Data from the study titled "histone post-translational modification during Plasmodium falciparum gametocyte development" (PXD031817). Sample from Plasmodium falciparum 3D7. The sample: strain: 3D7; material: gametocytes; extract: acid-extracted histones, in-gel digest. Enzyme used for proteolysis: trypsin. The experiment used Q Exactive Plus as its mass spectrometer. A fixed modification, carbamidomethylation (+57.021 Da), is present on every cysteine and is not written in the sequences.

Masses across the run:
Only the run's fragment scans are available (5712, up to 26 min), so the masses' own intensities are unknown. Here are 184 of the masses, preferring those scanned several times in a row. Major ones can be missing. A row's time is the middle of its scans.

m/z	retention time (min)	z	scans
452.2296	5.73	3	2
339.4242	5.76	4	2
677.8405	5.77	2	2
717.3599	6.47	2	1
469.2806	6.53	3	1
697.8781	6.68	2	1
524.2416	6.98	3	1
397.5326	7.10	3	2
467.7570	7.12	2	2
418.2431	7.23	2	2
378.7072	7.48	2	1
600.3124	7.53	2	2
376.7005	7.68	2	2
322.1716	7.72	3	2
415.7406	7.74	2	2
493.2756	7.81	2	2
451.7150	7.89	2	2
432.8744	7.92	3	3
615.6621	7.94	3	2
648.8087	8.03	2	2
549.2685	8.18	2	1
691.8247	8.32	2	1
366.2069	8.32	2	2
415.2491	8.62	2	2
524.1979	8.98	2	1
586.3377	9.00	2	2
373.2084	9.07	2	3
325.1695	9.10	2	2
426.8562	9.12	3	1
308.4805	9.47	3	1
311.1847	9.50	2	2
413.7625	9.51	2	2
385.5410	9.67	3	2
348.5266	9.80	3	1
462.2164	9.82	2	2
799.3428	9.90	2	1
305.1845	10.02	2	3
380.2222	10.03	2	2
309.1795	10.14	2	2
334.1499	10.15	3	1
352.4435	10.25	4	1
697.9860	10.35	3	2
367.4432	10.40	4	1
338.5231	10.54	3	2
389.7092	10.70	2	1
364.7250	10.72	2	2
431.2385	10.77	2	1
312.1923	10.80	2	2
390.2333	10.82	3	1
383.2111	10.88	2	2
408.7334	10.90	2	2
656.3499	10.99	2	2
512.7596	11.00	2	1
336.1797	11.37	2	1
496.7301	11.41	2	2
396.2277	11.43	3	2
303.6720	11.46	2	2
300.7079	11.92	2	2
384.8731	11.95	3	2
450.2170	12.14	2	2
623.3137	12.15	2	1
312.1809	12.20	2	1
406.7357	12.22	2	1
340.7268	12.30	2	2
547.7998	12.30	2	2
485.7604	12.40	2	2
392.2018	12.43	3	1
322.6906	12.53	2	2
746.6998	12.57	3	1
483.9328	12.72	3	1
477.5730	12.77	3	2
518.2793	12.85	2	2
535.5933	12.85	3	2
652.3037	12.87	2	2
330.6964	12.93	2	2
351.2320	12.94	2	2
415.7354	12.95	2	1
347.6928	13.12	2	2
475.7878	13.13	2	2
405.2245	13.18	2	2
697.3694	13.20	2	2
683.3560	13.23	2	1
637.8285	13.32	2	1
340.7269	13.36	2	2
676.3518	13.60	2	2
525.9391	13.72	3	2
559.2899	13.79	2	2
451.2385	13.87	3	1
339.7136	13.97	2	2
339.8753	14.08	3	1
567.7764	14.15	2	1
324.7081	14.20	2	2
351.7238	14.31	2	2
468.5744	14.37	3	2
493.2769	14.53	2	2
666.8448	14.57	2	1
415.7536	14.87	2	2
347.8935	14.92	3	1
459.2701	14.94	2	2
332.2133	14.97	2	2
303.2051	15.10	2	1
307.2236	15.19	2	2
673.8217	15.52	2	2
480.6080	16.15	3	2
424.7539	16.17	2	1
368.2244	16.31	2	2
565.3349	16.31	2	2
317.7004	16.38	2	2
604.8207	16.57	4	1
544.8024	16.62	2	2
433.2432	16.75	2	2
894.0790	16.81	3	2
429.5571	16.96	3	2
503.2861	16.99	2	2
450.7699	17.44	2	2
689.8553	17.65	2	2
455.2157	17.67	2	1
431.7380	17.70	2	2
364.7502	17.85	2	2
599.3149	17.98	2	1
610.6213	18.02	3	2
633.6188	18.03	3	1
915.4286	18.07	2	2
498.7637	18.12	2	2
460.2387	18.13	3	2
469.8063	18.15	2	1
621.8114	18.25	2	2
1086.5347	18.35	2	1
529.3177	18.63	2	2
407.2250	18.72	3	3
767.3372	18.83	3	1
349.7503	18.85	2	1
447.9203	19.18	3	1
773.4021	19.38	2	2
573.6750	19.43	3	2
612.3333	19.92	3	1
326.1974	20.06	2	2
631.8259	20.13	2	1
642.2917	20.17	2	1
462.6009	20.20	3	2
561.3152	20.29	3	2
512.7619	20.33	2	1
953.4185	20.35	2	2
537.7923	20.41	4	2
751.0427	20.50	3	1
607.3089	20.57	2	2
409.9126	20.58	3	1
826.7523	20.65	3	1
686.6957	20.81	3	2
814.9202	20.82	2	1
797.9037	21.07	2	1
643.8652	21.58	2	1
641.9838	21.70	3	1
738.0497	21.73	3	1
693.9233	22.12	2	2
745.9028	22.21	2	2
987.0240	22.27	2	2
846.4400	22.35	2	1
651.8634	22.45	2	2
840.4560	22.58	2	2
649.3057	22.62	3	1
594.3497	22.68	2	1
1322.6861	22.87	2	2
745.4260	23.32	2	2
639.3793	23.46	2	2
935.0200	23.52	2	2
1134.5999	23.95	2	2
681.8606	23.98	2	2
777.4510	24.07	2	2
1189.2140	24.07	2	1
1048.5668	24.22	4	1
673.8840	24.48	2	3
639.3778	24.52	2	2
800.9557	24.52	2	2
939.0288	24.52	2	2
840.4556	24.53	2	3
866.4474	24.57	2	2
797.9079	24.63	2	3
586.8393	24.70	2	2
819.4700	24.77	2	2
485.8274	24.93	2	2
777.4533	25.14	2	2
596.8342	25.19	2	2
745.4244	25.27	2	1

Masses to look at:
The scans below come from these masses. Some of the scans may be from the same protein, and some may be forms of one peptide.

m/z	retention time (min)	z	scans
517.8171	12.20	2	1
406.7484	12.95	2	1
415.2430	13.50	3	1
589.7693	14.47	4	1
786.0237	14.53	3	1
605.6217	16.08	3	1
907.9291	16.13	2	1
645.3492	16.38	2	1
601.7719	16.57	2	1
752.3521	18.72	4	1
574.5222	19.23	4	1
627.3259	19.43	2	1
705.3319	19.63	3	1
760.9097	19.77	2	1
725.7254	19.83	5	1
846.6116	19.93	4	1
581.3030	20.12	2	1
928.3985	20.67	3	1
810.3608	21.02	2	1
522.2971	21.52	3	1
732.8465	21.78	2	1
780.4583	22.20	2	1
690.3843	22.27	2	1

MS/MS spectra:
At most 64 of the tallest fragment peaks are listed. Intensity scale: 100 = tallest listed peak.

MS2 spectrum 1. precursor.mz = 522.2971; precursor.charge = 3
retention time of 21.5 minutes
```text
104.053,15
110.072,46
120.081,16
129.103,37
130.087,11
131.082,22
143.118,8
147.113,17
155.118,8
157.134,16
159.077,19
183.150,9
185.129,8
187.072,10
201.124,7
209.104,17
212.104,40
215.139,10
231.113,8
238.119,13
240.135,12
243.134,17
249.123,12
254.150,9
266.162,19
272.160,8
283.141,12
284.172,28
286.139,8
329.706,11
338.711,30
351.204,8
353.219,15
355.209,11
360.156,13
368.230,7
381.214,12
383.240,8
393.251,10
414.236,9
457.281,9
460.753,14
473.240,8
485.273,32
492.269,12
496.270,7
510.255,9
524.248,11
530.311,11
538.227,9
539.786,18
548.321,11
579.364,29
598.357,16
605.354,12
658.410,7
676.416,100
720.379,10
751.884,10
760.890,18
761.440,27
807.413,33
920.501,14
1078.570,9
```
ID: EGVIEFTLPPVVHK [0.99]
Protein: Gametocyte surface protein P230 (PFS230, P68874)
Matched peaks: y6 at 676.416, imm. H at 110.072, y1-18 at 129.103, y6^2 at 338.711, y5 at 579.364, y2 at 284.172, a2 at 159.077, y2-18 at 266.162, y1 at 147.113, imm. F at 120.081, b4-18 at 381.214, int PPVVH at 530.311, y1-17 at 130.087, int PPVV at 393.251, b2 at 187.072, b5-18 at 510.255, y3 at 383.240, b3 at 286.139
Probably mixed in: KVADALTNAVAHVDDMPNALSALSDLHAHK (6+), giving y3 at 355.209, b4 at 414.236, b5 at 485.273, y4 at 492.269, b6 at 598.357, y5 at 605.354, y6 at 720.379, y7 at 807.413, y8 at 920.501, y10 at 1078.570

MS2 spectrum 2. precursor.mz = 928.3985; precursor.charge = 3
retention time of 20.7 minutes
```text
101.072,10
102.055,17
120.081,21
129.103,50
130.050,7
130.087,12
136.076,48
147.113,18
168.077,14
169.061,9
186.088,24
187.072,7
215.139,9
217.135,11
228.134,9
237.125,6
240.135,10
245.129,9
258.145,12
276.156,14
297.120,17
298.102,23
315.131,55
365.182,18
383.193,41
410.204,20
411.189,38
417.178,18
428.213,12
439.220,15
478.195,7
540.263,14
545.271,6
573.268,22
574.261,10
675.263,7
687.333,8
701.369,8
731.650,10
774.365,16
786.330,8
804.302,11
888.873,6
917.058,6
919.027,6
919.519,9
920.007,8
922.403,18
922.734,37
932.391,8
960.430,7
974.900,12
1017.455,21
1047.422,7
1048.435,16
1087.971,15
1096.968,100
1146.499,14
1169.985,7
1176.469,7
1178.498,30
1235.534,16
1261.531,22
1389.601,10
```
ID: QGEIYPFGDEEEKDEGGESFTYEK [0.99]
Protein: Gametocyte surface protein P230 (PFS230, P68874)
Matched peaks: y19^2 at 1096.968, b3 at 315.131, y1-18 at 129.103, imm. Y at 136.076, b4-17 at 411.189, precursor-17^3 at 922.734, y20^2 at 1178.498, b2 at 186.088, b3-17 at 298.102, y11 at 1261.531, b5-18 at 573.268, imm. F at 120.081, y9 at 1017.455, b4-18 at 410.204, y1 at 147.113, precursor-18^3 at 922.403, int PFGD at 417.178, imm. E at 102.055, b3-18 at 297.120, y6 at 774.365, y18^2 at 1048.435, y19-18^2 at 1087.971, y3 at 439.220, y2 at 276.156, y4 at 540.263, b2-18 at 168.077, y10 at 1146.499, y17^2 at 974.900, y2-18 at 258.145, y1-17 at 130.087, b4 at 428.213, int PF-28 at 217.135, b5-17 at 574.261, a1 at 101.072, y12 at 1389.601, b2-17 at 169.061, int PF at 245.129, b17-17^2 at 932.391, y5 at 687.333, y8 at 960.430, y20-17^2 at 1169.985, int GE at 187.072, int PFGDEE at 675.263, y15^2 at 888.873

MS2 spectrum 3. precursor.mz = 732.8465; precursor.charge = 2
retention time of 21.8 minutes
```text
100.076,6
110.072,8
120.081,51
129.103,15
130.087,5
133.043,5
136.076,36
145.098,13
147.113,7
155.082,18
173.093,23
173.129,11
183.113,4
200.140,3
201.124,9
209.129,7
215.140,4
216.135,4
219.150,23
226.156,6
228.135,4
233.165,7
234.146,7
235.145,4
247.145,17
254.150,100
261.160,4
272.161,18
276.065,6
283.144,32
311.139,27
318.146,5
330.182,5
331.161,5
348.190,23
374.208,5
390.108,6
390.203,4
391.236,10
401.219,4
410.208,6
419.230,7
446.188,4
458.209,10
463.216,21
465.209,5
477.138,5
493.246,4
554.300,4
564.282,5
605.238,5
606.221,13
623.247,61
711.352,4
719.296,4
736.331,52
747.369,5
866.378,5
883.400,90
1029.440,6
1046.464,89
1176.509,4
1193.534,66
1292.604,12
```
ID: ATVFYFICDNSK [0.99]
Protein: Gametocyte surface protein P230 (PFS230, P68874)
Matched peaks: b3-18 at 254.150, y7 at 883.400, y8 at 1046.464, y9 at 1193.534, y5 at 623.247, y6 at 736.331, imm. F at 120.081, imm. Y at 136.076, int FY-28 at 283.144, int FY at 311.139, b2 at 173.093, y3 at 348.190, int VF-28 at 219.150, y4 at 463.216, b3 at 272.161, b2-18 at 155.082, int VF at 247.145, y1-18 at 129.103, y5-17 at 606.221, a2 at 145.098, y10 at 1292.604, int TV-28 at 173.129, int FYF at 458.209, a4 at 391.236, int TV at 201.124, y1 at 147.113, b4 at 419.230, y2 at 234.146, int FI-28 at 233.165, int VFY at 410.208, y8-17 at 1029.440, int CDN at 390.108, int CD at 276.065, y1-17 at 130.087, y3-17 at 331.161, y7-17 at 866.378, y5-18 at 605.238, int CDNS at 477.138, b5-18 at 564.282, imm. C(cam) at 133.043, y3-18 at 330.182, y4-17 at 446.188, int TV-18 at 183.113, b4-18 at 401.219, y9-17 at 1176.509, int FI at 261.160, y2-18 at 216.135, b6-18 at 711.352

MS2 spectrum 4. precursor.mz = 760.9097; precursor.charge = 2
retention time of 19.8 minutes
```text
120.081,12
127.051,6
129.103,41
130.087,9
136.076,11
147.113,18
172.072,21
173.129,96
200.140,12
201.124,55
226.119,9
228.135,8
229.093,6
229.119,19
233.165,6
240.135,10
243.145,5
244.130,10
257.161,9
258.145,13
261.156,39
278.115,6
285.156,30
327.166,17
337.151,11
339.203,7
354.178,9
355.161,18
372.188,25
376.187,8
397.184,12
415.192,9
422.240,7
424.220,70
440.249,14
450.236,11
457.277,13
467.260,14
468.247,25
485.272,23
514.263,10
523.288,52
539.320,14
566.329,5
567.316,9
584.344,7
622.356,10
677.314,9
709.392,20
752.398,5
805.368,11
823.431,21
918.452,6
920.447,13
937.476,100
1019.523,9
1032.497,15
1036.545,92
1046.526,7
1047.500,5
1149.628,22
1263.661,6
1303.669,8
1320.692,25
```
ID: SLGNLVNNSVVYNK [0.99]
Protein: Gametocyte surface protein P230 (PFS230, P68874)
Matched peaks: y8 at 937.476, a2 at 173.129, y9 at 1036.545, y3 at 424.220, b2 at 201.124, y4 at 523.288, y1-18 at 129.103, y2 at 261.156, int LGN at 285.156, y12 at 1320.692, b4 at 372.188, b5-17 at 468.247, b5 at 485.272, y10 at 1149.628, int GN at 172.072, y7 at 823.431, y6 at 709.392, b4-17 at 355.161, y1 at 147.113, b5-18 at 467.260, a5 at 457.277, b3 at 258.145, y8-17 at 920.447, int NL-28 at 200.140, imm. Y at 136.076, y2-17 at 244.130, y5 at 622.356, b3-18 at 240.135, int VNNS at 415.192, b6-17 at 567.316, y1-17 at 130.087, b4-18 at 354.178, y9-17 at 1019.523, y12-17 at 1303.669, int NL at 228.135, b6 at 584.344, int NN at 229.093, int YN at 278.115, y11 at 1263.661, b6-18 at 566.329, precursor-17^2 at 752.398, y2-18 at 243.145

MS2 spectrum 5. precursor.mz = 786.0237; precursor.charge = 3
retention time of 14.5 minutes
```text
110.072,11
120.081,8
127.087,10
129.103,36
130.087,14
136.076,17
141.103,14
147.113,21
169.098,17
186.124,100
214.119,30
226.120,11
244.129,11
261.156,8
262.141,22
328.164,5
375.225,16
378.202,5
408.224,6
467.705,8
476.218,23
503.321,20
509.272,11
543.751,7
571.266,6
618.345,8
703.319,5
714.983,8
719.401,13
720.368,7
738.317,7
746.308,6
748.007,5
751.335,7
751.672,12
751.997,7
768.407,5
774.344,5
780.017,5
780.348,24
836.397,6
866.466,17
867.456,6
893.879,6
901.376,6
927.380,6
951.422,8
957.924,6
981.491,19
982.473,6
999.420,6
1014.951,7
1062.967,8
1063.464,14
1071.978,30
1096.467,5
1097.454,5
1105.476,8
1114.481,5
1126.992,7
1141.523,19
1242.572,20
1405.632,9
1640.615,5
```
ID: NVNNKEHDYTCDFTDKLDK [0.99]
Protein: Gametocyte surface protein P230 (PFS230, P68874)
Matched peaks: a2 at 186.124, y1-18 at 129.103, y17^2 at 1071.978, b2 at 214.119, precursor-17^3 at 780.348, b8^2 at 476.218, y2 at 262.141, y1 at 147.113, y4 at 503.321, y10 at 1242.572, y9 at 1141.523, y8 at 981.491, y7 at 866.466, imm. Y at 136.076, y3 at 375.225, y17-17^2 at 1063.464, y1-17 at 130.087, y6 at 719.401, imm. H at 110.072, y2-18 at 244.129, y11 at 1405.632, imm. F at 120.081, y17^3 at 714.983, b8-17^2 at 467.705, y17-18^2 at 1062.967, b18^2 at 1105.476, y5 at 618.345, b8 at 951.422, y16^2 at 1014.951, b7 at 836.397, y14^2 at 893.879, y15^2 at 957.924, b15^2 at 927.380, y9^2 at 571.266, b9-18 at 1096.467, b9-17 at 1097.454, y18^3 at 748.007, y11^2 at 703.319, b9 at 1114.481, precursor-18^3 at 780.017, b3 at 328.164

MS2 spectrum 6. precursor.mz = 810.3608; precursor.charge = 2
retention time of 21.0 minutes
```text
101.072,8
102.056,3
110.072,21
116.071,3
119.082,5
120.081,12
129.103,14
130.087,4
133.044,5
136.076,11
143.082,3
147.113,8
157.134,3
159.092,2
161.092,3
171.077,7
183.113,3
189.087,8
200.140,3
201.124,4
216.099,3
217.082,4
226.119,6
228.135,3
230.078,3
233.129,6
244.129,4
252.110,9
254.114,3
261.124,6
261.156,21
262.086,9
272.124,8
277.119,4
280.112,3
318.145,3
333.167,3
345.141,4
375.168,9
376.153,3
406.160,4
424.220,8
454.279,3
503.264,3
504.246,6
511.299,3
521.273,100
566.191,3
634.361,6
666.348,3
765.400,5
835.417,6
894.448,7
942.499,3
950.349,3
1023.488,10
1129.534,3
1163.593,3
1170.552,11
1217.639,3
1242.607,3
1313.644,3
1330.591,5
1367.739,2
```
ID: STTCFEEMIPYNK [0.99]
Protein: Gametocyte surface protein P230 (PFS230, P68874)
Matched peaks: y4 at 521.273, y2 at 261.156, y1-18 at 129.103, imm. F at 120.081, imm. Y at 136.076, y9 at 1170.552, y8 at 1023.488, int TC at 262.086, int PYN at 375.168, y3 at 424.220, b3-18 at 272.124, y1 at 147.113, b2 at 189.087, b2-18 at 171.077, y7 at 894.448, y5 at 634.361, int PY at 261.124, y4-17 at 504.246, int PY-28 at 233.129, imm. C(cam) at 133.044, y6 at 765.400, y10 at 1330.591, y1-17 at 130.087, y2-17 at 244.129, int FEE at 406.160, int FE at 277.119, a2 at 161.092, imm. E at 102.056, y4-18 at 503.264, int CFEE at 566.191

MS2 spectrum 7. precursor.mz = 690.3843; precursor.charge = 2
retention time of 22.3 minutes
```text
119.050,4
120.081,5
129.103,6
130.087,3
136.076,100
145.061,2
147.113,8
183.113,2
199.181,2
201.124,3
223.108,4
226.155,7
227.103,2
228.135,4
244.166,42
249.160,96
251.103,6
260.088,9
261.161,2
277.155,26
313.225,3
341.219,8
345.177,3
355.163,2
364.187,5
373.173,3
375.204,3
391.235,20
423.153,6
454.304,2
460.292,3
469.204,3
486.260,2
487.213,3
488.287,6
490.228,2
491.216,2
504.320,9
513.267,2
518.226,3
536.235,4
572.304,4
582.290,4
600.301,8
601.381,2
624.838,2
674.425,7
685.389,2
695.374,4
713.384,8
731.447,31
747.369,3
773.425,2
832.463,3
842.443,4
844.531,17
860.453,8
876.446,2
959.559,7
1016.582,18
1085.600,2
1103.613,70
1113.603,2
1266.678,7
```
ID: LYSGDIGGILFPK [0.99]
Protein: Gametocyte surface protein P230 (PFS230, P68874)
Matched peaks: imm. Y at 136.076, a2 at 249.160, y11 at 1103.613, y2 at 244.166, y7 at 731.447, b2 at 277.155, y3 at 391.235, y10 at 1016.582, y8 at 844.531, y4 at 504.320, int SGD at 260.088, y1 at 147.113, int IGGI at 341.219, y12 at 1266.678, y2-18 at 226.155, y6 at 674.425, y9 at 959.559, int YSGD at 423.153, int YS at 251.103, y1-18 at 129.103, b3 at 364.187, imm. F at 120.081, int IGG at 228.135, int YS-28 at 223.108, b5 at 536.235, b5-18 at 518.226, int SGDI at 373.173, y1-17 at 130.087, y11-18 at 1085.600, y12-18^2 at 624.838, int LF at 261.161, b9 at 876.446, int SG at 145.061

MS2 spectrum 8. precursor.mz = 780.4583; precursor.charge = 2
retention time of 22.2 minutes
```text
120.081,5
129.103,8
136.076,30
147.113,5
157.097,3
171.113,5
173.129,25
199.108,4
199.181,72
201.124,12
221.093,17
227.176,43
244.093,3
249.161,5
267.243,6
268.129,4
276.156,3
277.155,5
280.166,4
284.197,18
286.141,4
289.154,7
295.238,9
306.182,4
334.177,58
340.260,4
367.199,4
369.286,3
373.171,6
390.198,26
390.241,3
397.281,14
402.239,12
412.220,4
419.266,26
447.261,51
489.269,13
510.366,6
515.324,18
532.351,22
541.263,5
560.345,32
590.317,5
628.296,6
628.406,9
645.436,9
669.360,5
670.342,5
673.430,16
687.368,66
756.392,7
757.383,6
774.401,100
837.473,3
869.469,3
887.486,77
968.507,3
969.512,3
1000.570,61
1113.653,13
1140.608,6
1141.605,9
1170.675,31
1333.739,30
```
ID: LIYGLLISPTVNEK [0.99]
Protein: Gametocyte surface protein P230 (PFS230, P68874)
Matched peaks: y7 at 774.401, y8 at 887.486, a2 at 199.181, y6 at 687.368, y9 at 1000.570, int IYG at 334.177, b4 at 447.261, b2 at 227.176, b5 at 560.345, y11 at 1170.675, imm. Y at 136.076, y12 at 1333.739, y3 at 390.198, a4 at 419.266, int IS-28 at 173.129, a5 at 532.351, int GLL at 284.197, int YG at 221.093, b6 at 673.430, int GLLI at 397.281, y10 at 1113.653, y4 at 489.269, int IS at 201.124, a6 at 645.436, y1-18 at 129.103, y7-18 at 756.392, y3-17 at 373.171, y1 at 147.113, y6-17 at 670.342, int IY at 277.155, y6-18 at 669.360, int GL at 171.113, int PTVNE at 541.263, int IY-28 at 249.161, y5 at 590.317, int PTVN at 412.220, int LLI at 340.260, int SPT-18 at 268.129, int PT at 199.108, int SPT at 286.141, y8-18 at 869.469, y2 at 276.156, b3 at 390.241, int NE at 244.093

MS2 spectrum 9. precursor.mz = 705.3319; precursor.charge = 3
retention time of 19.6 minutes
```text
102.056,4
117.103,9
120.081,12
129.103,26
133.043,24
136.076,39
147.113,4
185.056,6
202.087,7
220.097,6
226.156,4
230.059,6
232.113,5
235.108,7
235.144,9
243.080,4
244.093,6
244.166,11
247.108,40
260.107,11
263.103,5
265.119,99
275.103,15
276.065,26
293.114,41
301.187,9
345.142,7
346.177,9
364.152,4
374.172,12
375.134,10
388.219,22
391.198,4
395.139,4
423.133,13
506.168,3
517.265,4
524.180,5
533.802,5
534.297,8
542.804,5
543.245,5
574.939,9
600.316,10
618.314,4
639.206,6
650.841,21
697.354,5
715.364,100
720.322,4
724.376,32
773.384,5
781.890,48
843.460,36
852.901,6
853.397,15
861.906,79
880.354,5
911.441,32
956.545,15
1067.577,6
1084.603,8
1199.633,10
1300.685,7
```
ID: EYVCDFTDQLKPTESGPK [0.99]
Protein: Gametocyte surface protein P230 (PFS230, P68874)
Matched peaks: y7 at 715.364, a2 at 265.119, y15^2 at 861.906, y14^2 at 781.890, b2 at 293.114, imm. Y at 136.076, y8 at 843.460, y16^2 at 911.441, y13^2 at 724.376, y1-18 at 129.103, int CD at 276.065, imm. C(cam) at 133.043, y4 at 388.219, y12^2 at 650.841, y9 at 956.545, b2-18 at 275.103, y15-17^2 at 853.397, int CDF at 423.133, b3-18 at 374.172, imm. F at 120.081, int VC at 260.107, y2 at 244.166, int VCD at 375.134, y11^2 at 600.316, y11 at 1199.633, y15^3 at 574.939, y3 at 301.187, y10 at 1084.603, y10-17^2 at 534.297, y12 at 1300.685, int DF-28 at 235.108, int TDQ at 345.142, y15-18^2 at 852.901, y10-17 at 1067.577, int DQ at 244.093, int VC-28 at 232.113, y7-18 at 697.354, int CDFT at 524.180, y10^2 at 542.804, int DF at 263.103, y10-18^2 at 533.802, y14-17^2 at 773.384, int DFT at 364.152, a1 at 102.056, y2-18 at 226.156, y1 at 147.113, y5 at 517.265, y6 at 618.314

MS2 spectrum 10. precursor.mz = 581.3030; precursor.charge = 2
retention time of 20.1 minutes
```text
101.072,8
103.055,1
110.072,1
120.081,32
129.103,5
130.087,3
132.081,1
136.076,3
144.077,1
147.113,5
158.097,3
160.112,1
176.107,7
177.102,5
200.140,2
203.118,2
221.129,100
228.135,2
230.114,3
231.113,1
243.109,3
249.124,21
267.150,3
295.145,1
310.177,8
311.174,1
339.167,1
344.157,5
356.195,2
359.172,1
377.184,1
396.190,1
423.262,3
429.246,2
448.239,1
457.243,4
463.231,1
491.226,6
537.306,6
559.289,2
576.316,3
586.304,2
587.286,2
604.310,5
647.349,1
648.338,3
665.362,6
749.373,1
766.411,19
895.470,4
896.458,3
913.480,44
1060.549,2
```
ID: TFFTQNIYK [0.99]
Protein: Gametocyte surface protein P230 (PFS230, P68874)
Matched peaks: a2 at 221.129, y7 at 913.480, imm. F at 120.081, b2 at 249.124, y6 at 766.411, imm. Q at 101.072, y2 at 310.177, y5 at 665.362, int FTQN at 491.226, y4 at 537.306, y1 at 147.113, y1-18 at 129.103, int TQN at 344.157, y7-18 at 895.470, y7^2 at 457.243, imm. Y at 136.076, int TQ at 230.114, int FF-28 at 267.150, y1-17 at 130.087, y3 at 423.262, int QN at 243.109, y5-17 at 648.338, y7-17 at 896.458, int NI at 228.135, y8 at 1060.549, int NI-28 at 200.140, int QNI at 356.195, b2-18 at 231.113, int FTQ-18 at 359.172, y7-18^2 at 448.239, int FTQ at 377.184, b3 at 396.190, int FF at 295.145

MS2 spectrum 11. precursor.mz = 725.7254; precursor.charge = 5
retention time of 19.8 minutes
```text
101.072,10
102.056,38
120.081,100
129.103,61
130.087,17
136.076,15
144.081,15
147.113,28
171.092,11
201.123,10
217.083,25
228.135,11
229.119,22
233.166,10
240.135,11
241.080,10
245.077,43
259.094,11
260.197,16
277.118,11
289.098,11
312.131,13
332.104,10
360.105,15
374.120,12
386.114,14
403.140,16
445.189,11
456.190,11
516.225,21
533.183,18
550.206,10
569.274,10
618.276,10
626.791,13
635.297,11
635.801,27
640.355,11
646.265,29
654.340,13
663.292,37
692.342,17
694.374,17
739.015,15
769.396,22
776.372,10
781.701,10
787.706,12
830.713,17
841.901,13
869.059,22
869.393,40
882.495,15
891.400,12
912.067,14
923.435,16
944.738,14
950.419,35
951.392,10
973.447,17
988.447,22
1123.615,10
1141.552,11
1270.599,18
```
ID: INGCAFLDEDEEEEKYGNQIEEDEHNEKIK [0.99]
Protein: Gametocyte surface protein P230 (PFS230, P68874)
Matched peaks: imm. F at 120.081, y1-18 at 129.103, int DE at 245.077, y21^3 13C at 869.393, imm. E at 102.056, b6 at 663.292, y23^3 at 950.419, b6-17 at 646.265, y1 at 147.113, y10^2 at 635.801, int DE-28 at 217.083, int LD at 229.119, y21^3 at 869.059, b5 at 516.225, y10 at 1270.599, y1-17 at 130.087, y11^2 at 692.342, y20^3 at 830.713, int NGCA at 403.140, y15^2 at 923.435, y2 at 260.197, int DED at 360.105, imm. Y at 136.076, y22^3 at 912.067, y14^2 at 841.901, y10-18^2 at 626.791, b8 at 891.400, int EDE at 374.120, y19^3 at 787.706, b4 at 445.189, int GCA at 289.098, int EE at 259.094, y9 at 1141.552, b2 at 228.135, a6 at 635.297, b7 at 776.372, int NGC at 332.104, imm. Q at 101.072, int LD-28 at 201.123

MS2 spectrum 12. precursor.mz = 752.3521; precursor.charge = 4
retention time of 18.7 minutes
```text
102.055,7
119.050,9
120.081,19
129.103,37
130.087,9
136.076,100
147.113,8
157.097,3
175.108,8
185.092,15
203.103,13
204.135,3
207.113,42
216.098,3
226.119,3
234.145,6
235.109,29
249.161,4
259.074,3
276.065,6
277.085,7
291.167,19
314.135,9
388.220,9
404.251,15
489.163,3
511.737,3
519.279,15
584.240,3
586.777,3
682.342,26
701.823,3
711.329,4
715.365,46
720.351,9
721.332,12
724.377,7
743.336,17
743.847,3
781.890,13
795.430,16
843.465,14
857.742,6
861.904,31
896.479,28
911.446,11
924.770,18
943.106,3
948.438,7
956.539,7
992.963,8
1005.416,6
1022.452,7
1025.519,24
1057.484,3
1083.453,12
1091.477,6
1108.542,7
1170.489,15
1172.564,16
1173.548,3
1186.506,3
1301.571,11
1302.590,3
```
Relative to scan 9, the neutral mass is about 892.41 Da heavier. Recurring here: scan 9's y4, y7, y8, y9, y13^2, y14^2, y15^2 and y16^2.
ID: YASNNTNKEYVCDFTDQLKPTESGPK [0.99]
Protein: Gametocyte surface protein P230 (PFS230, P68874)
Matched peaks: imm. Y at 136.076, y7 at 715.365, a2 at 207.113, y1-18 at 129.103, y15^2 at 861.904, b2 at 235.109, imm. F at 120.081, y24^3 at 924.770, y8 at 843.465, y14^2 at 781.890, b22-17^2 at 1301.571, y16^2 at 911.446, y4 at 388.220, y1-17 at 130.087, y1 at 147.113, y17^2 at 992.963, b9 at 1022.452, y13^2 at 724.377, y25^3 at 948.438, imm. E at 102.055, y9 at 956.539, y22^3 at 857.742, int CD at 276.065, b9-17 at 1005.416, b20-17^2 at 1186.506, y18^2 at 1057.484, int NT at 216.098, b9^2 at 511.737

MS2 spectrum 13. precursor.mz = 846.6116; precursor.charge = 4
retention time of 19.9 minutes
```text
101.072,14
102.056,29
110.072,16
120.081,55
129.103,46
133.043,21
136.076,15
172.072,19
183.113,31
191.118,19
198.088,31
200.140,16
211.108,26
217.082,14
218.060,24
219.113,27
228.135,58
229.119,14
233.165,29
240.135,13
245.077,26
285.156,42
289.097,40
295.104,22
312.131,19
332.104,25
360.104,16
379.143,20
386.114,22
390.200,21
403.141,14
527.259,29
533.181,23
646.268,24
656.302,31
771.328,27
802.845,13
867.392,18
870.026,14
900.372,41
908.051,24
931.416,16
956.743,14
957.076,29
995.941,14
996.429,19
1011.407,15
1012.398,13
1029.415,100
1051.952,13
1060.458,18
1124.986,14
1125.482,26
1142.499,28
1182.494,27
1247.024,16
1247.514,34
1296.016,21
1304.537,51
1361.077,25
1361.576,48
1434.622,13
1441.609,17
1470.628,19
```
Relative to scan 11, the neutral mass is about 241.17 Da lighter. The peaks in common include scan 11's b2. Shifted by that mass, divided by the ion's charge: that scan's y9 to 900.372 (y7 here), y10 to 1029.415 (y8 here), y15^2 to 802.845 (y13^2 here), y23^3 to 870.026 (y21^3 here).
ID: INGCAFLDEDEEEEKYGNQIEEDEHNEK [0.99]
Protein: Gametocyte surface protein P230 (PFS230, P68874)
Matched peaks: y8 at 1029.415, b2 at 228.135, imm. F at 120.081, y21^2 at 1304.537, y22^2 13C at 1361.576, y1-18 at 129.103, b3 at 285.156, y7 at 900.372, int GCA at 289.097, y5 at 656.302, y23^3 13C at 957.076, y4 at 527.259, imm. E at 102.056, y9 at 1142.499, int AF at 219.113, y19^2 at 1182.494, y6 at 771.328, y9-17 at 1125.482, b2-17 at 211.108, int DE at 245.077, y22^2 at 1361.077, int NGC at 332.104, int GC at 218.060, b6-17 at 646.268, y3 at 390.200, y21-17^2 at 1296.016, imm. C(cam) at 133.043, int CAF at 379.143, int AF-28 at 191.118, int NG at 172.072, y17^2 at 1060.458, y12 at 1441.609, int DED at 360.104, a2 at 200.140, y20^2 at 1247.024, imm. H at 110.072, y15^2 at 931.416, y8-18 at 1011.407, imm. Y at 136.076, y16^2 at 995.941, int NGCA at 403.141, y21^3 at 870.026, imm. Q at 101.072, int LD at 229.119, y18^2 at 1124.986, y23^3 at 956.743, int DE-28 at 217.082, y23^2 at 1434.622, y13^2 at 802.845, y8-17 at 1012.398, y17-17^2 at 1051.952

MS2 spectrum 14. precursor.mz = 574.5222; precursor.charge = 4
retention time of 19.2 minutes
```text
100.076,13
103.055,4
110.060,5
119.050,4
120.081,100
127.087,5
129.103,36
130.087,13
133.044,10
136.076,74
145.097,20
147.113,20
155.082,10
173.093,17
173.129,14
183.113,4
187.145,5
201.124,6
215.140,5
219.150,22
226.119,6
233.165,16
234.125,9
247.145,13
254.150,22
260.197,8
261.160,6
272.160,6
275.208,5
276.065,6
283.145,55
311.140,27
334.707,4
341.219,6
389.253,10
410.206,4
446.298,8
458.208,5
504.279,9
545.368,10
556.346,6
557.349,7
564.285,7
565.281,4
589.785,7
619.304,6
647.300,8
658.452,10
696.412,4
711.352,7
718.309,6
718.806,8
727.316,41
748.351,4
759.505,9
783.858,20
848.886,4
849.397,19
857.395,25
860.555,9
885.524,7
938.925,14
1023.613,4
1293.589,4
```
Compared with scan 3, the neutral mass is about 830.38 Da heavier. Shared peaks include scan 3's b2, b3 and y1. Moved by the same mass: scan 3's y4 to 1293.589 (y11 here).
ID: ATVFYFICDNSKTEDDNKK [0.99]
Protein: Gametocyte surface protein P230 (PFS230, P68874)
Matched peaks: imm. F at 120.081, imm. Y at 136.076, int FY-28 at 283.145, y12^2 at 727.316, y1-18 at 129.103, int FY at 311.140, y14^2 at 857.395, int VF-28 at 219.150, b3-18 at 254.150, a2 at 145.097, y13^2 at 783.858, y1 at 147.113, y7 at 849.397, b2 at 173.093, int FI-28 at 233.165, int TV-28 at 173.129, y15^2 at 938.925, y1-17 at 130.087, int VF at 247.145, imm. C(cam) at 133.044, y3 at 389.253, b2-18 at 155.082, y4 at 504.279, y12-17^2 at 718.806, y11^2 at 647.300, y10^2 at 589.785, b5-18 at 564.285, b6-18 at 711.352, int TV at 201.124, y12-18^2 at 718.309, y5 at 619.304, b3 at 272.160, int FI at 261.160, int CD at 276.065, y2 at 275.208, int FYF at 458.208, y11 at 1293.589, y6 at 748.351, int TV-18 at 183.113, int VFY at 410.206, y14-17^2 at 848.886
Probably mixed in: KKNPEVYTTLVSVIK (3+), giving y2 at 260.197, y4 at 446.298, y5 at 545.368, y6 at 658.452, y9 at 1023.613

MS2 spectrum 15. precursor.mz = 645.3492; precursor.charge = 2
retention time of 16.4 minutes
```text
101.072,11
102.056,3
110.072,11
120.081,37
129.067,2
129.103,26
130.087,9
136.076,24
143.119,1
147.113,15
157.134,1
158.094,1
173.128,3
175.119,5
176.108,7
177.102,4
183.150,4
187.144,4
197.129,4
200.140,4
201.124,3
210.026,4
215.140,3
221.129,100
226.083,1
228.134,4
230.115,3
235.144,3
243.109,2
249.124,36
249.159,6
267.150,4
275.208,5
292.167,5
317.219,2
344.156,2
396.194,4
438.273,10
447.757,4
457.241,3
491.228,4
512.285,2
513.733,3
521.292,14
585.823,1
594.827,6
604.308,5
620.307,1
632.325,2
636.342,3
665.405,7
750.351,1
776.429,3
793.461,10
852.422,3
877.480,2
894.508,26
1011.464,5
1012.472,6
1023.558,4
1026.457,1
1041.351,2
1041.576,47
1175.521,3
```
Against scan 10, the neutral mass is about 128.09 Da heavier. The peaks in common include that scan's b2, b3 and y1. Moved by the same mass: scan 10's y2 to 438.273 (y3 here), y4 to 665.405 (y5 here), y5 to 793.461 (y6 here), y6 to 894.508 (y7 here), y7 to 1041.576 (y8 here).
ID: TFFTQNIYKK [0.99]
Protein: Gametocyte surface protein P230 (PFS230, P68874)
Matched peaks: a2 at 221.129, y8 at 1041.576, imm. F at 120.081, b2 at 249.124, y1-18 at 129.103, y7 at 894.508, imm. Y at 136.076, y1 at 147.113, y8^2 at 521.292, imm. Q at 101.072, y6 at 793.461, y3 at 438.273, y1-17 at 130.087, y5 at 665.405, y9^2 at 594.827, y2 at 275.208, int YK at 292.167, int NI-28 at 200.140, y7^2 at 447.757, y8-18 at 1023.558, int NI at 228.134, b3 at 396.194, int FTQN at 491.228, int TQ at 230.115, precursor-18^2 at 636.342, int TQNI at 457.241, y6-17 at 776.429, b7 at 852.422, int QN at 243.109, y8-18^2 at 512.285, int TQN at 344.156, y7-17 at 877.480, y9-18^2 at 585.823

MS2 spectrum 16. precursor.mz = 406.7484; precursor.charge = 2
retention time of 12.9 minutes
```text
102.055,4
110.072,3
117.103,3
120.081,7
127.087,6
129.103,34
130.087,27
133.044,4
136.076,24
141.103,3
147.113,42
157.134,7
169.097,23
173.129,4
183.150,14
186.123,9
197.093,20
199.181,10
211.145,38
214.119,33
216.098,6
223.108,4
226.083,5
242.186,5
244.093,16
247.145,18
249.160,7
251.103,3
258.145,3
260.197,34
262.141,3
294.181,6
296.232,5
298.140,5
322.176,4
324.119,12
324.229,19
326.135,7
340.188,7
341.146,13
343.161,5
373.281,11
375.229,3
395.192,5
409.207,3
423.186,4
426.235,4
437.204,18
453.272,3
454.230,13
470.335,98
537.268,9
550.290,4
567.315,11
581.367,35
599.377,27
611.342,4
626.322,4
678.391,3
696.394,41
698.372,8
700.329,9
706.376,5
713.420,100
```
ID: VNEPLIK [0.99]
Protein: Gametocyte surface protein P230 (PFS230, P68874)
Matched peaks: y6 at 713.420, y4 at 470.335, y1 at 147.113, y6-17 at 696.394, int PL at 211.145, y5-18 at 581.367, y1-18 at 129.103, y2 at 260.197, b2 at 214.119, y1-17 at 130.087, y5 at 599.377, b2-17 at 197.093, int PLI at 324.229, int NE at 244.093, int PL-28 at 183.150, int NEPL at 454.230, int NEP at 341.146, y3 at 373.281, a2 at 186.123, b3-17 at 326.135, int EPL at 340.188, int NE-28 at 216.098, y2-18 at 242.186, int NE-18 at 226.083, b3 at 343.161, int EPL-18 at 322.176, imm. E at 102.055, b4-17 at 423.186, int EPLI at 453.272

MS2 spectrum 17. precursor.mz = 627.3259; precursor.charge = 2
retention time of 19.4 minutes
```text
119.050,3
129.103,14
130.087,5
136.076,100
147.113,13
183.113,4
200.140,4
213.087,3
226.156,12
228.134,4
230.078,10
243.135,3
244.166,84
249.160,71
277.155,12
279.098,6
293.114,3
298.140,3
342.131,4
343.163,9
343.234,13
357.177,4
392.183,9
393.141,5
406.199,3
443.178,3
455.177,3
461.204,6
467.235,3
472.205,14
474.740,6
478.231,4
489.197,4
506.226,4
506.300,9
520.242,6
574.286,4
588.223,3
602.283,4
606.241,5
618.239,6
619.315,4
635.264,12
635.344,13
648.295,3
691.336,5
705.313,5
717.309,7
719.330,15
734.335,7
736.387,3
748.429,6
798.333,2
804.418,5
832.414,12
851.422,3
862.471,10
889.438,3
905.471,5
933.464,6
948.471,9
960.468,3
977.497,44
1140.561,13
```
ID: LYDNIEYVPK [0.99]
Protein: Gametocyte surface protein P230 (PFS230, P68874)
Matched peaks: imm. Y at 136.076, y2 at 244.166, a2 at 249.160, y8 at 977.497, int DNIE at 472.205, y1-18 at 129.103, y9 at 1140.561, y3 at 343.234, y5 at 635.344, y1 at 147.113, y2-18 at 226.156, b2 at 277.155, int DN at 230.078, y7 at 862.471, int DNI at 343.163, b3 at 392.183, y4 at 506.300, y6 at 748.429, int NIEY at 520.242, int YD at 279.098, int YDN at 393.141, y1-17 at 130.087, b4 at 506.226, b5 at 619.315, int NIE at 357.177, b5-17 at 602.283, int NI-28 at 200.140, int NI at 228.134, b4-17 at 489.197, a4 at 478.231, int IEY at 406.199, y8-17 at 960.468, int EY at 293.114, int IE at 243.135

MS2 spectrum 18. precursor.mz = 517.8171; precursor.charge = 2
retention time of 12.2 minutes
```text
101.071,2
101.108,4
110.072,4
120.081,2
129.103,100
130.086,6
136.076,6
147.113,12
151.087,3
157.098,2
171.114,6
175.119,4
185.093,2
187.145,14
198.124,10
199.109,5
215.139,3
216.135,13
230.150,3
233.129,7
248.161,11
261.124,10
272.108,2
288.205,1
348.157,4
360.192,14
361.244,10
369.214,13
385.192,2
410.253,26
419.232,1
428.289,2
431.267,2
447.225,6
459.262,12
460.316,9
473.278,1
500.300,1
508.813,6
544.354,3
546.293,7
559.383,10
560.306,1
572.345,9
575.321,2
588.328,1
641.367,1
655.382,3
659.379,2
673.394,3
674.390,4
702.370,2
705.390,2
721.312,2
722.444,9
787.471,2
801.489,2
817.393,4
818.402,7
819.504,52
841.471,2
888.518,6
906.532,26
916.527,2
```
ID: KSPYVVLTK [0.99]
Protein: Gametocyte surface protein P230 (PFS230, P68874)
Matched peaks: y1-18 at 129.103, y7 at 819.504, y8 at 906.532, y7^2 at 410.253, int LT-28 at 187.145, int PYV at 360.192, b2 at 216.135, y1 at 147.113, int PYVV at 459.262, y2 at 248.161, y5 at 559.383, int PY at 261.124, y3 at 361.244, b2-18 at 198.124, y4 at 460.316, y6 at 722.444, int PYVVL at 572.345, int PY-28 at 233.129, y1-17 at 130.086, precursor-18^2 at 508.813, b8 at 888.518, imm. Y at 136.076, int SPYV at 447.225, b2-17 at 199.109, b6 at 674.390, int SPY at 348.157, a1 at 101.108, y2-18 at 230.150, int PYVVLT at 673.394, int LT at 215.139, int SP-28 at 157.098, b7 at 787.471, y7-18 at 801.489, b5 at 575.321, int SP at 185.093

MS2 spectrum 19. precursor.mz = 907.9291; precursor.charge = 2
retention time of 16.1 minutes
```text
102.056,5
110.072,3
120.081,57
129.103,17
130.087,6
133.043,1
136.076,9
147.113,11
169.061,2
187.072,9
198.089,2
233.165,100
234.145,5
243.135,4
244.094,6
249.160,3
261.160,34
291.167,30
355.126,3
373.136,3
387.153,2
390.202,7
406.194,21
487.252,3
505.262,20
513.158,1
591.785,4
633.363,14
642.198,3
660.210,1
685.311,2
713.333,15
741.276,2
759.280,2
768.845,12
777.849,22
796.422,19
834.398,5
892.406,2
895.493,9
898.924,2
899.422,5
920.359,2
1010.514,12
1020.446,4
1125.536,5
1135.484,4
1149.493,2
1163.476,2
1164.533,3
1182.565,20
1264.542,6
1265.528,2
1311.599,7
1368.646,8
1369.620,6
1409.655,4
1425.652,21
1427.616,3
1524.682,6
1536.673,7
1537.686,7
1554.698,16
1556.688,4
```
ID: FIEGGEGDDVYKVDGSK [0.99]
Protein: Gametocyte surface protein P230 (PFS230, P68874)
Matched peaks: a2 at 233.165, imm. F at 120.081, b2 at 261.160, y3 at 291.167, y15^2 at 777.849, y14 at 1425.652, y4 at 406.194, y11 at 1182.565, y5 at 505.262, y7 at 796.422, y1-18 at 129.103, y15 at 1554.698, y14^2 at 713.333, y6 at 633.363, y9 at 1010.514, y15-18^2 at 768.845, y1 at 147.113, y8 at 895.493, imm. Y at 136.076, int EG at 187.072, y13 at 1368.646, y12 at 1311.599, y15-17 at 1537.686, y15-18 at 1536.673, b3 at 390.202, int EGG at 244.094, y1-17 at 130.087, b14 at 1524.682, y16^2 at 834.398, imm. E at 102.056, y10 at 1125.536, y2 at 234.145, precursor-17^2 at 899.422, b13 at 1409.655, y11^2 at 591.785, int IE at 243.135, int EGGE at 373.136, y5-18 at 487.252, b9 at 920.359, precursor-18^2 at 898.924, int EG-18 at 169.061, int GDDV at 387.153

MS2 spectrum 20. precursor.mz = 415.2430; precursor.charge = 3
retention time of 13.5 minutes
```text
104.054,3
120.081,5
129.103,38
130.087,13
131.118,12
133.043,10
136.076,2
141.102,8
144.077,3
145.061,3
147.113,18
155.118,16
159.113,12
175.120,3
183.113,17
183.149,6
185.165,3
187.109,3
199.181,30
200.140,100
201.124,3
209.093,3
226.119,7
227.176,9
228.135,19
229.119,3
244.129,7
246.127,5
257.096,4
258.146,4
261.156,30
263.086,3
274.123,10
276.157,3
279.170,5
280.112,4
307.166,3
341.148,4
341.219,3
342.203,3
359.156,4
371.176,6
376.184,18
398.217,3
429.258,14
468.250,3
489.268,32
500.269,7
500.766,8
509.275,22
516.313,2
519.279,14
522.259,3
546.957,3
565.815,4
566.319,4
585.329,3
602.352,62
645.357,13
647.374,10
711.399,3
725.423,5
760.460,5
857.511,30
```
ID: IICPLKGSVEK [0.99]
Protein: Gametocyte surface protein P230 (PFS230, P68874)
Matched peaks: y1-18 at 129.103, y8 at 857.511, a2 at 199.181, y9^2 at 509.275, y1 at 147.113, y5 at 519.279, y8^2 at 429.258, y1-17 at 130.087, imm. C(cam) at 133.043, y6 at 647.374, b2 at 227.176, y9-17^2 at 500.766, y9-18^2 at 500.269, int GSV at 244.129, int GSV-18 at 226.119, int ICP at 371.176, y7 at 760.460, y2-18 at 258.146, y10^2 13C at 566.319, y10^2 at 565.815, y2 at 276.157

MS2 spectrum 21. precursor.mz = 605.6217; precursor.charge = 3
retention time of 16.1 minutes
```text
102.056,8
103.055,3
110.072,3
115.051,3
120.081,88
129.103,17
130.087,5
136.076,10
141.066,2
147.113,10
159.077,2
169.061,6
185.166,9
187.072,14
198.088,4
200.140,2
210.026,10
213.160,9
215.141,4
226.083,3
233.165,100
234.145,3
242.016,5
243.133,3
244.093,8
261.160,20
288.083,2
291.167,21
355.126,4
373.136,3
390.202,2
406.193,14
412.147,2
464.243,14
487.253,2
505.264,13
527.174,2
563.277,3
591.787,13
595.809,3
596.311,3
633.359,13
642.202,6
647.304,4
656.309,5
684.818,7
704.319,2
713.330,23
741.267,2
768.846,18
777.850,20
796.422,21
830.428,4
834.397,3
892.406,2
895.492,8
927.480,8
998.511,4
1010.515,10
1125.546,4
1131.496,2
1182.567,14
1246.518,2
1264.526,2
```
The same neutral mass as scan 19, in a different charge state and at about the same time. The peaks in common include scan 19's y8, y9, y10, y11, y11^2, y14^2, y15^2 and y16^2.
ID: FIEGGEGDDVYKVDGSK [0.99]
Protein: Gametocyte surface protein P230 (PFS230, P68874)
Matched peaks: a2 at 233.165, imm. F at 120.081, y14^2 at 713.330, y7 at 796.422, y3 at 291.167, y15^2 at 777.850, b2 at 261.160, y15-18^2 at 768.846, y1-18 at 129.103, y4 at 406.193, y11 at 1182.567, int EG at 187.072, y5 at 505.264, y11^2 at 591.787, y6 at 633.359, y1 at 147.113, y9 at 1010.515, imm. Y at 136.076, imm. E at 102.056, y8 at 895.492, int EGG at 244.093, y13^2 at 684.818, int EG-18 at 169.061, y12^2 at 656.309, y1-17 at 130.087, y10 at 1125.546, y12-18^2 at 647.304, int IE-28 at 215.141, y2 at 234.145, y10^2 at 563.277, int IE at 243.133, int GG at 115.051, int EGGE at 373.136, int EGG-18 at 226.083, y16^2 at 834.397, y5-18 at 487.253, b3 at 390.202, int EG-28 at 159.077, int GDD at 288.083, y14-18^2 at 704.319

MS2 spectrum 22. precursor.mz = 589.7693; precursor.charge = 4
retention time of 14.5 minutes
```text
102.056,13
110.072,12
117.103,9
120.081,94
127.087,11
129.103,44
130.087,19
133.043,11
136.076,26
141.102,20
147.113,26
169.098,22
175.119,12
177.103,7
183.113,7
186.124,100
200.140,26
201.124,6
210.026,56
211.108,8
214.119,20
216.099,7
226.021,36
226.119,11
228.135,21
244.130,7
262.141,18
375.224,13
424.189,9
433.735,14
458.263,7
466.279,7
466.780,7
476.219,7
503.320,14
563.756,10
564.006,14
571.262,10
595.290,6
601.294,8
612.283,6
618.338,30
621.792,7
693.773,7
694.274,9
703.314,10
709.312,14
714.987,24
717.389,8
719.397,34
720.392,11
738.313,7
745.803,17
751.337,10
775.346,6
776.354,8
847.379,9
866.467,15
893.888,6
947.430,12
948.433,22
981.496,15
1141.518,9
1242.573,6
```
The same neutral mass as scan 5, in a different charge state and at about the same time. Shared peaks include that scan's y7, y8, y9, y9^2, y10, y11^2, y14^2 and y17^3.
ID: NVNNKEHDYTCDFTDKLDK [0.99]
Protein: Gametocyte surface protein P230 (PFS230, P68874)
Matched peaks: a2 at 186.124, imm. F at 120.081, y1-18 at 129.103, y6 at 719.397, y5 at 618.338, imm. Y at 136.076, y1 at 147.113, y17^3 at 714.987, b2 at 214.119, y1-17 at 130.087, y2 at 262.141, b12^2 at 745.803, y7 at 866.467, y8 at 981.496, y4 at 503.320, y7^2 at 433.735, y3 at 375.224, imm. E at 102.056, imm. H at 110.072, imm. C(cam) at 133.043, y11^2 at 703.314, y9^2 at 571.262, y9 at 1141.518, b4-18 at 424.189, y10^2 at 621.792, int TDKL at 458.263, y2-18 at 244.130, b8^2 at 476.219, y10 at 1242.573, y14^2 at 893.888

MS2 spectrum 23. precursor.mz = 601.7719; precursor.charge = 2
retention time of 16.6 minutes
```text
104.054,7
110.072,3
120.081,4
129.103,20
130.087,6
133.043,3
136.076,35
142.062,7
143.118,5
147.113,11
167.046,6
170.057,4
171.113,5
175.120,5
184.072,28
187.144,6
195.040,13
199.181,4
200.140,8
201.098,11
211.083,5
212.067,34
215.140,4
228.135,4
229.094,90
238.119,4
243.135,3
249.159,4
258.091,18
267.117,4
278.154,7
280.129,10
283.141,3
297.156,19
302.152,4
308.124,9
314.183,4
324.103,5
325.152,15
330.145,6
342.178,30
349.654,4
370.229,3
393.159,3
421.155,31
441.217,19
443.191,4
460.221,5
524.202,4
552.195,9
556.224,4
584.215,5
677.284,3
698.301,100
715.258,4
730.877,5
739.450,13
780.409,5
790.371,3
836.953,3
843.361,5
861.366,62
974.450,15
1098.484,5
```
ID: NNIYPCYMK [0.99]
Protein: Gametocyte surface protein P230 (PFS230, P68874)
Matched peaks: y5 at 698.301, b2 at 229.094, y6 at 861.366, imm. Y at 136.076, b2-17 at 212.067, int YPC at 421.155, b3 at 342.178, y1-18 at 129.103, y3 at 441.217, int PC at 258.091, b3-17 at 325.152, y7 at 974.450, a2 at 201.098, y1 at 147.113, int PCYM at 552.195, int NI-28 at 200.140, y2 at 278.154, imm. M at 104.054, y1-17 at 130.087, int YPCY at 584.215, int CY at 324.103, b2-18 at 211.083, a3 at 314.183, y5^2 at 349.654, int NI at 228.135, imm. C(cam) at 133.043

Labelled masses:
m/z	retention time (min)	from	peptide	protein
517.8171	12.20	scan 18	KSPYVVLTK	PFS230
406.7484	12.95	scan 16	VNEPLIK	PFS230
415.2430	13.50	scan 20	IICPLKGSVEK	PFS230
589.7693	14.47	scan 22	NVNNKEHDYTCDFTDKLDK	PFS230
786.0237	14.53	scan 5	NVNNKEHDYTCDFTDKLDK	PFS230
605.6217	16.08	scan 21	FIEGGEGDDVYKVDGSK	PFS230
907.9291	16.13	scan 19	FIEGGEGDDVYKVDGSK	PFS230
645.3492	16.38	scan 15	TFFTQNIYKK	PFS230
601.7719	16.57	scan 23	NNIYPCYMK	PFS230
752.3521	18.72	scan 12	YASNNTNKEYVCDFTDQLKPTESGPK	PFS230
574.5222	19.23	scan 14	ATVFYFICDNSKTEDDNKK	PFS230
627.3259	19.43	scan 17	LYDNIEYVPK	PFS230
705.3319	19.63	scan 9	EYVCDFTDQLKPTESGPK	PFS230
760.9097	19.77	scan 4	SLGNLVNNSVVYNK	PFS230
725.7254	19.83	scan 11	INGCAFLDEDEEEEKYGNQIEEDEHNEKIK	PFS230
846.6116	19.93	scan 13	INGCAFLDEDEEEEKYGNQIEEDEHNEK	PFS230
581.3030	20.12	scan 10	TFFTQNIYK	PFS230
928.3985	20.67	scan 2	QGEIYPFGDEEEKDEGGESFTYEK	PFS230
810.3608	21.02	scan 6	STTCFEEMIPYNK	PFS230
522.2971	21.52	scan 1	EGVIEFTLPPVVHK	PFS230
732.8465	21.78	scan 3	ATVFYFICDNSK	PFS230
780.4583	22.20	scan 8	LIYGLLISPTVNEK	PFS230
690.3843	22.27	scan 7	LYSGDIGGILFPK	PFS230

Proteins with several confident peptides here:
- Scans 1, 2, 3, 4, 5, 6, 7, 8, 9, 10, 11, 12, 13, 14, 15, 16, 17, 18, 19, 20, 21, 22 and 23: 21 peptides of Gametocyte surface protein P230 (PFS230, P68874). These scans cover residues 451-474, 485-501, 582-607, 615-621, 624-653, 666-679, 685-717, 734-763, 766-797, 801-813, 823-836 and 912-930 of its 3135 residues.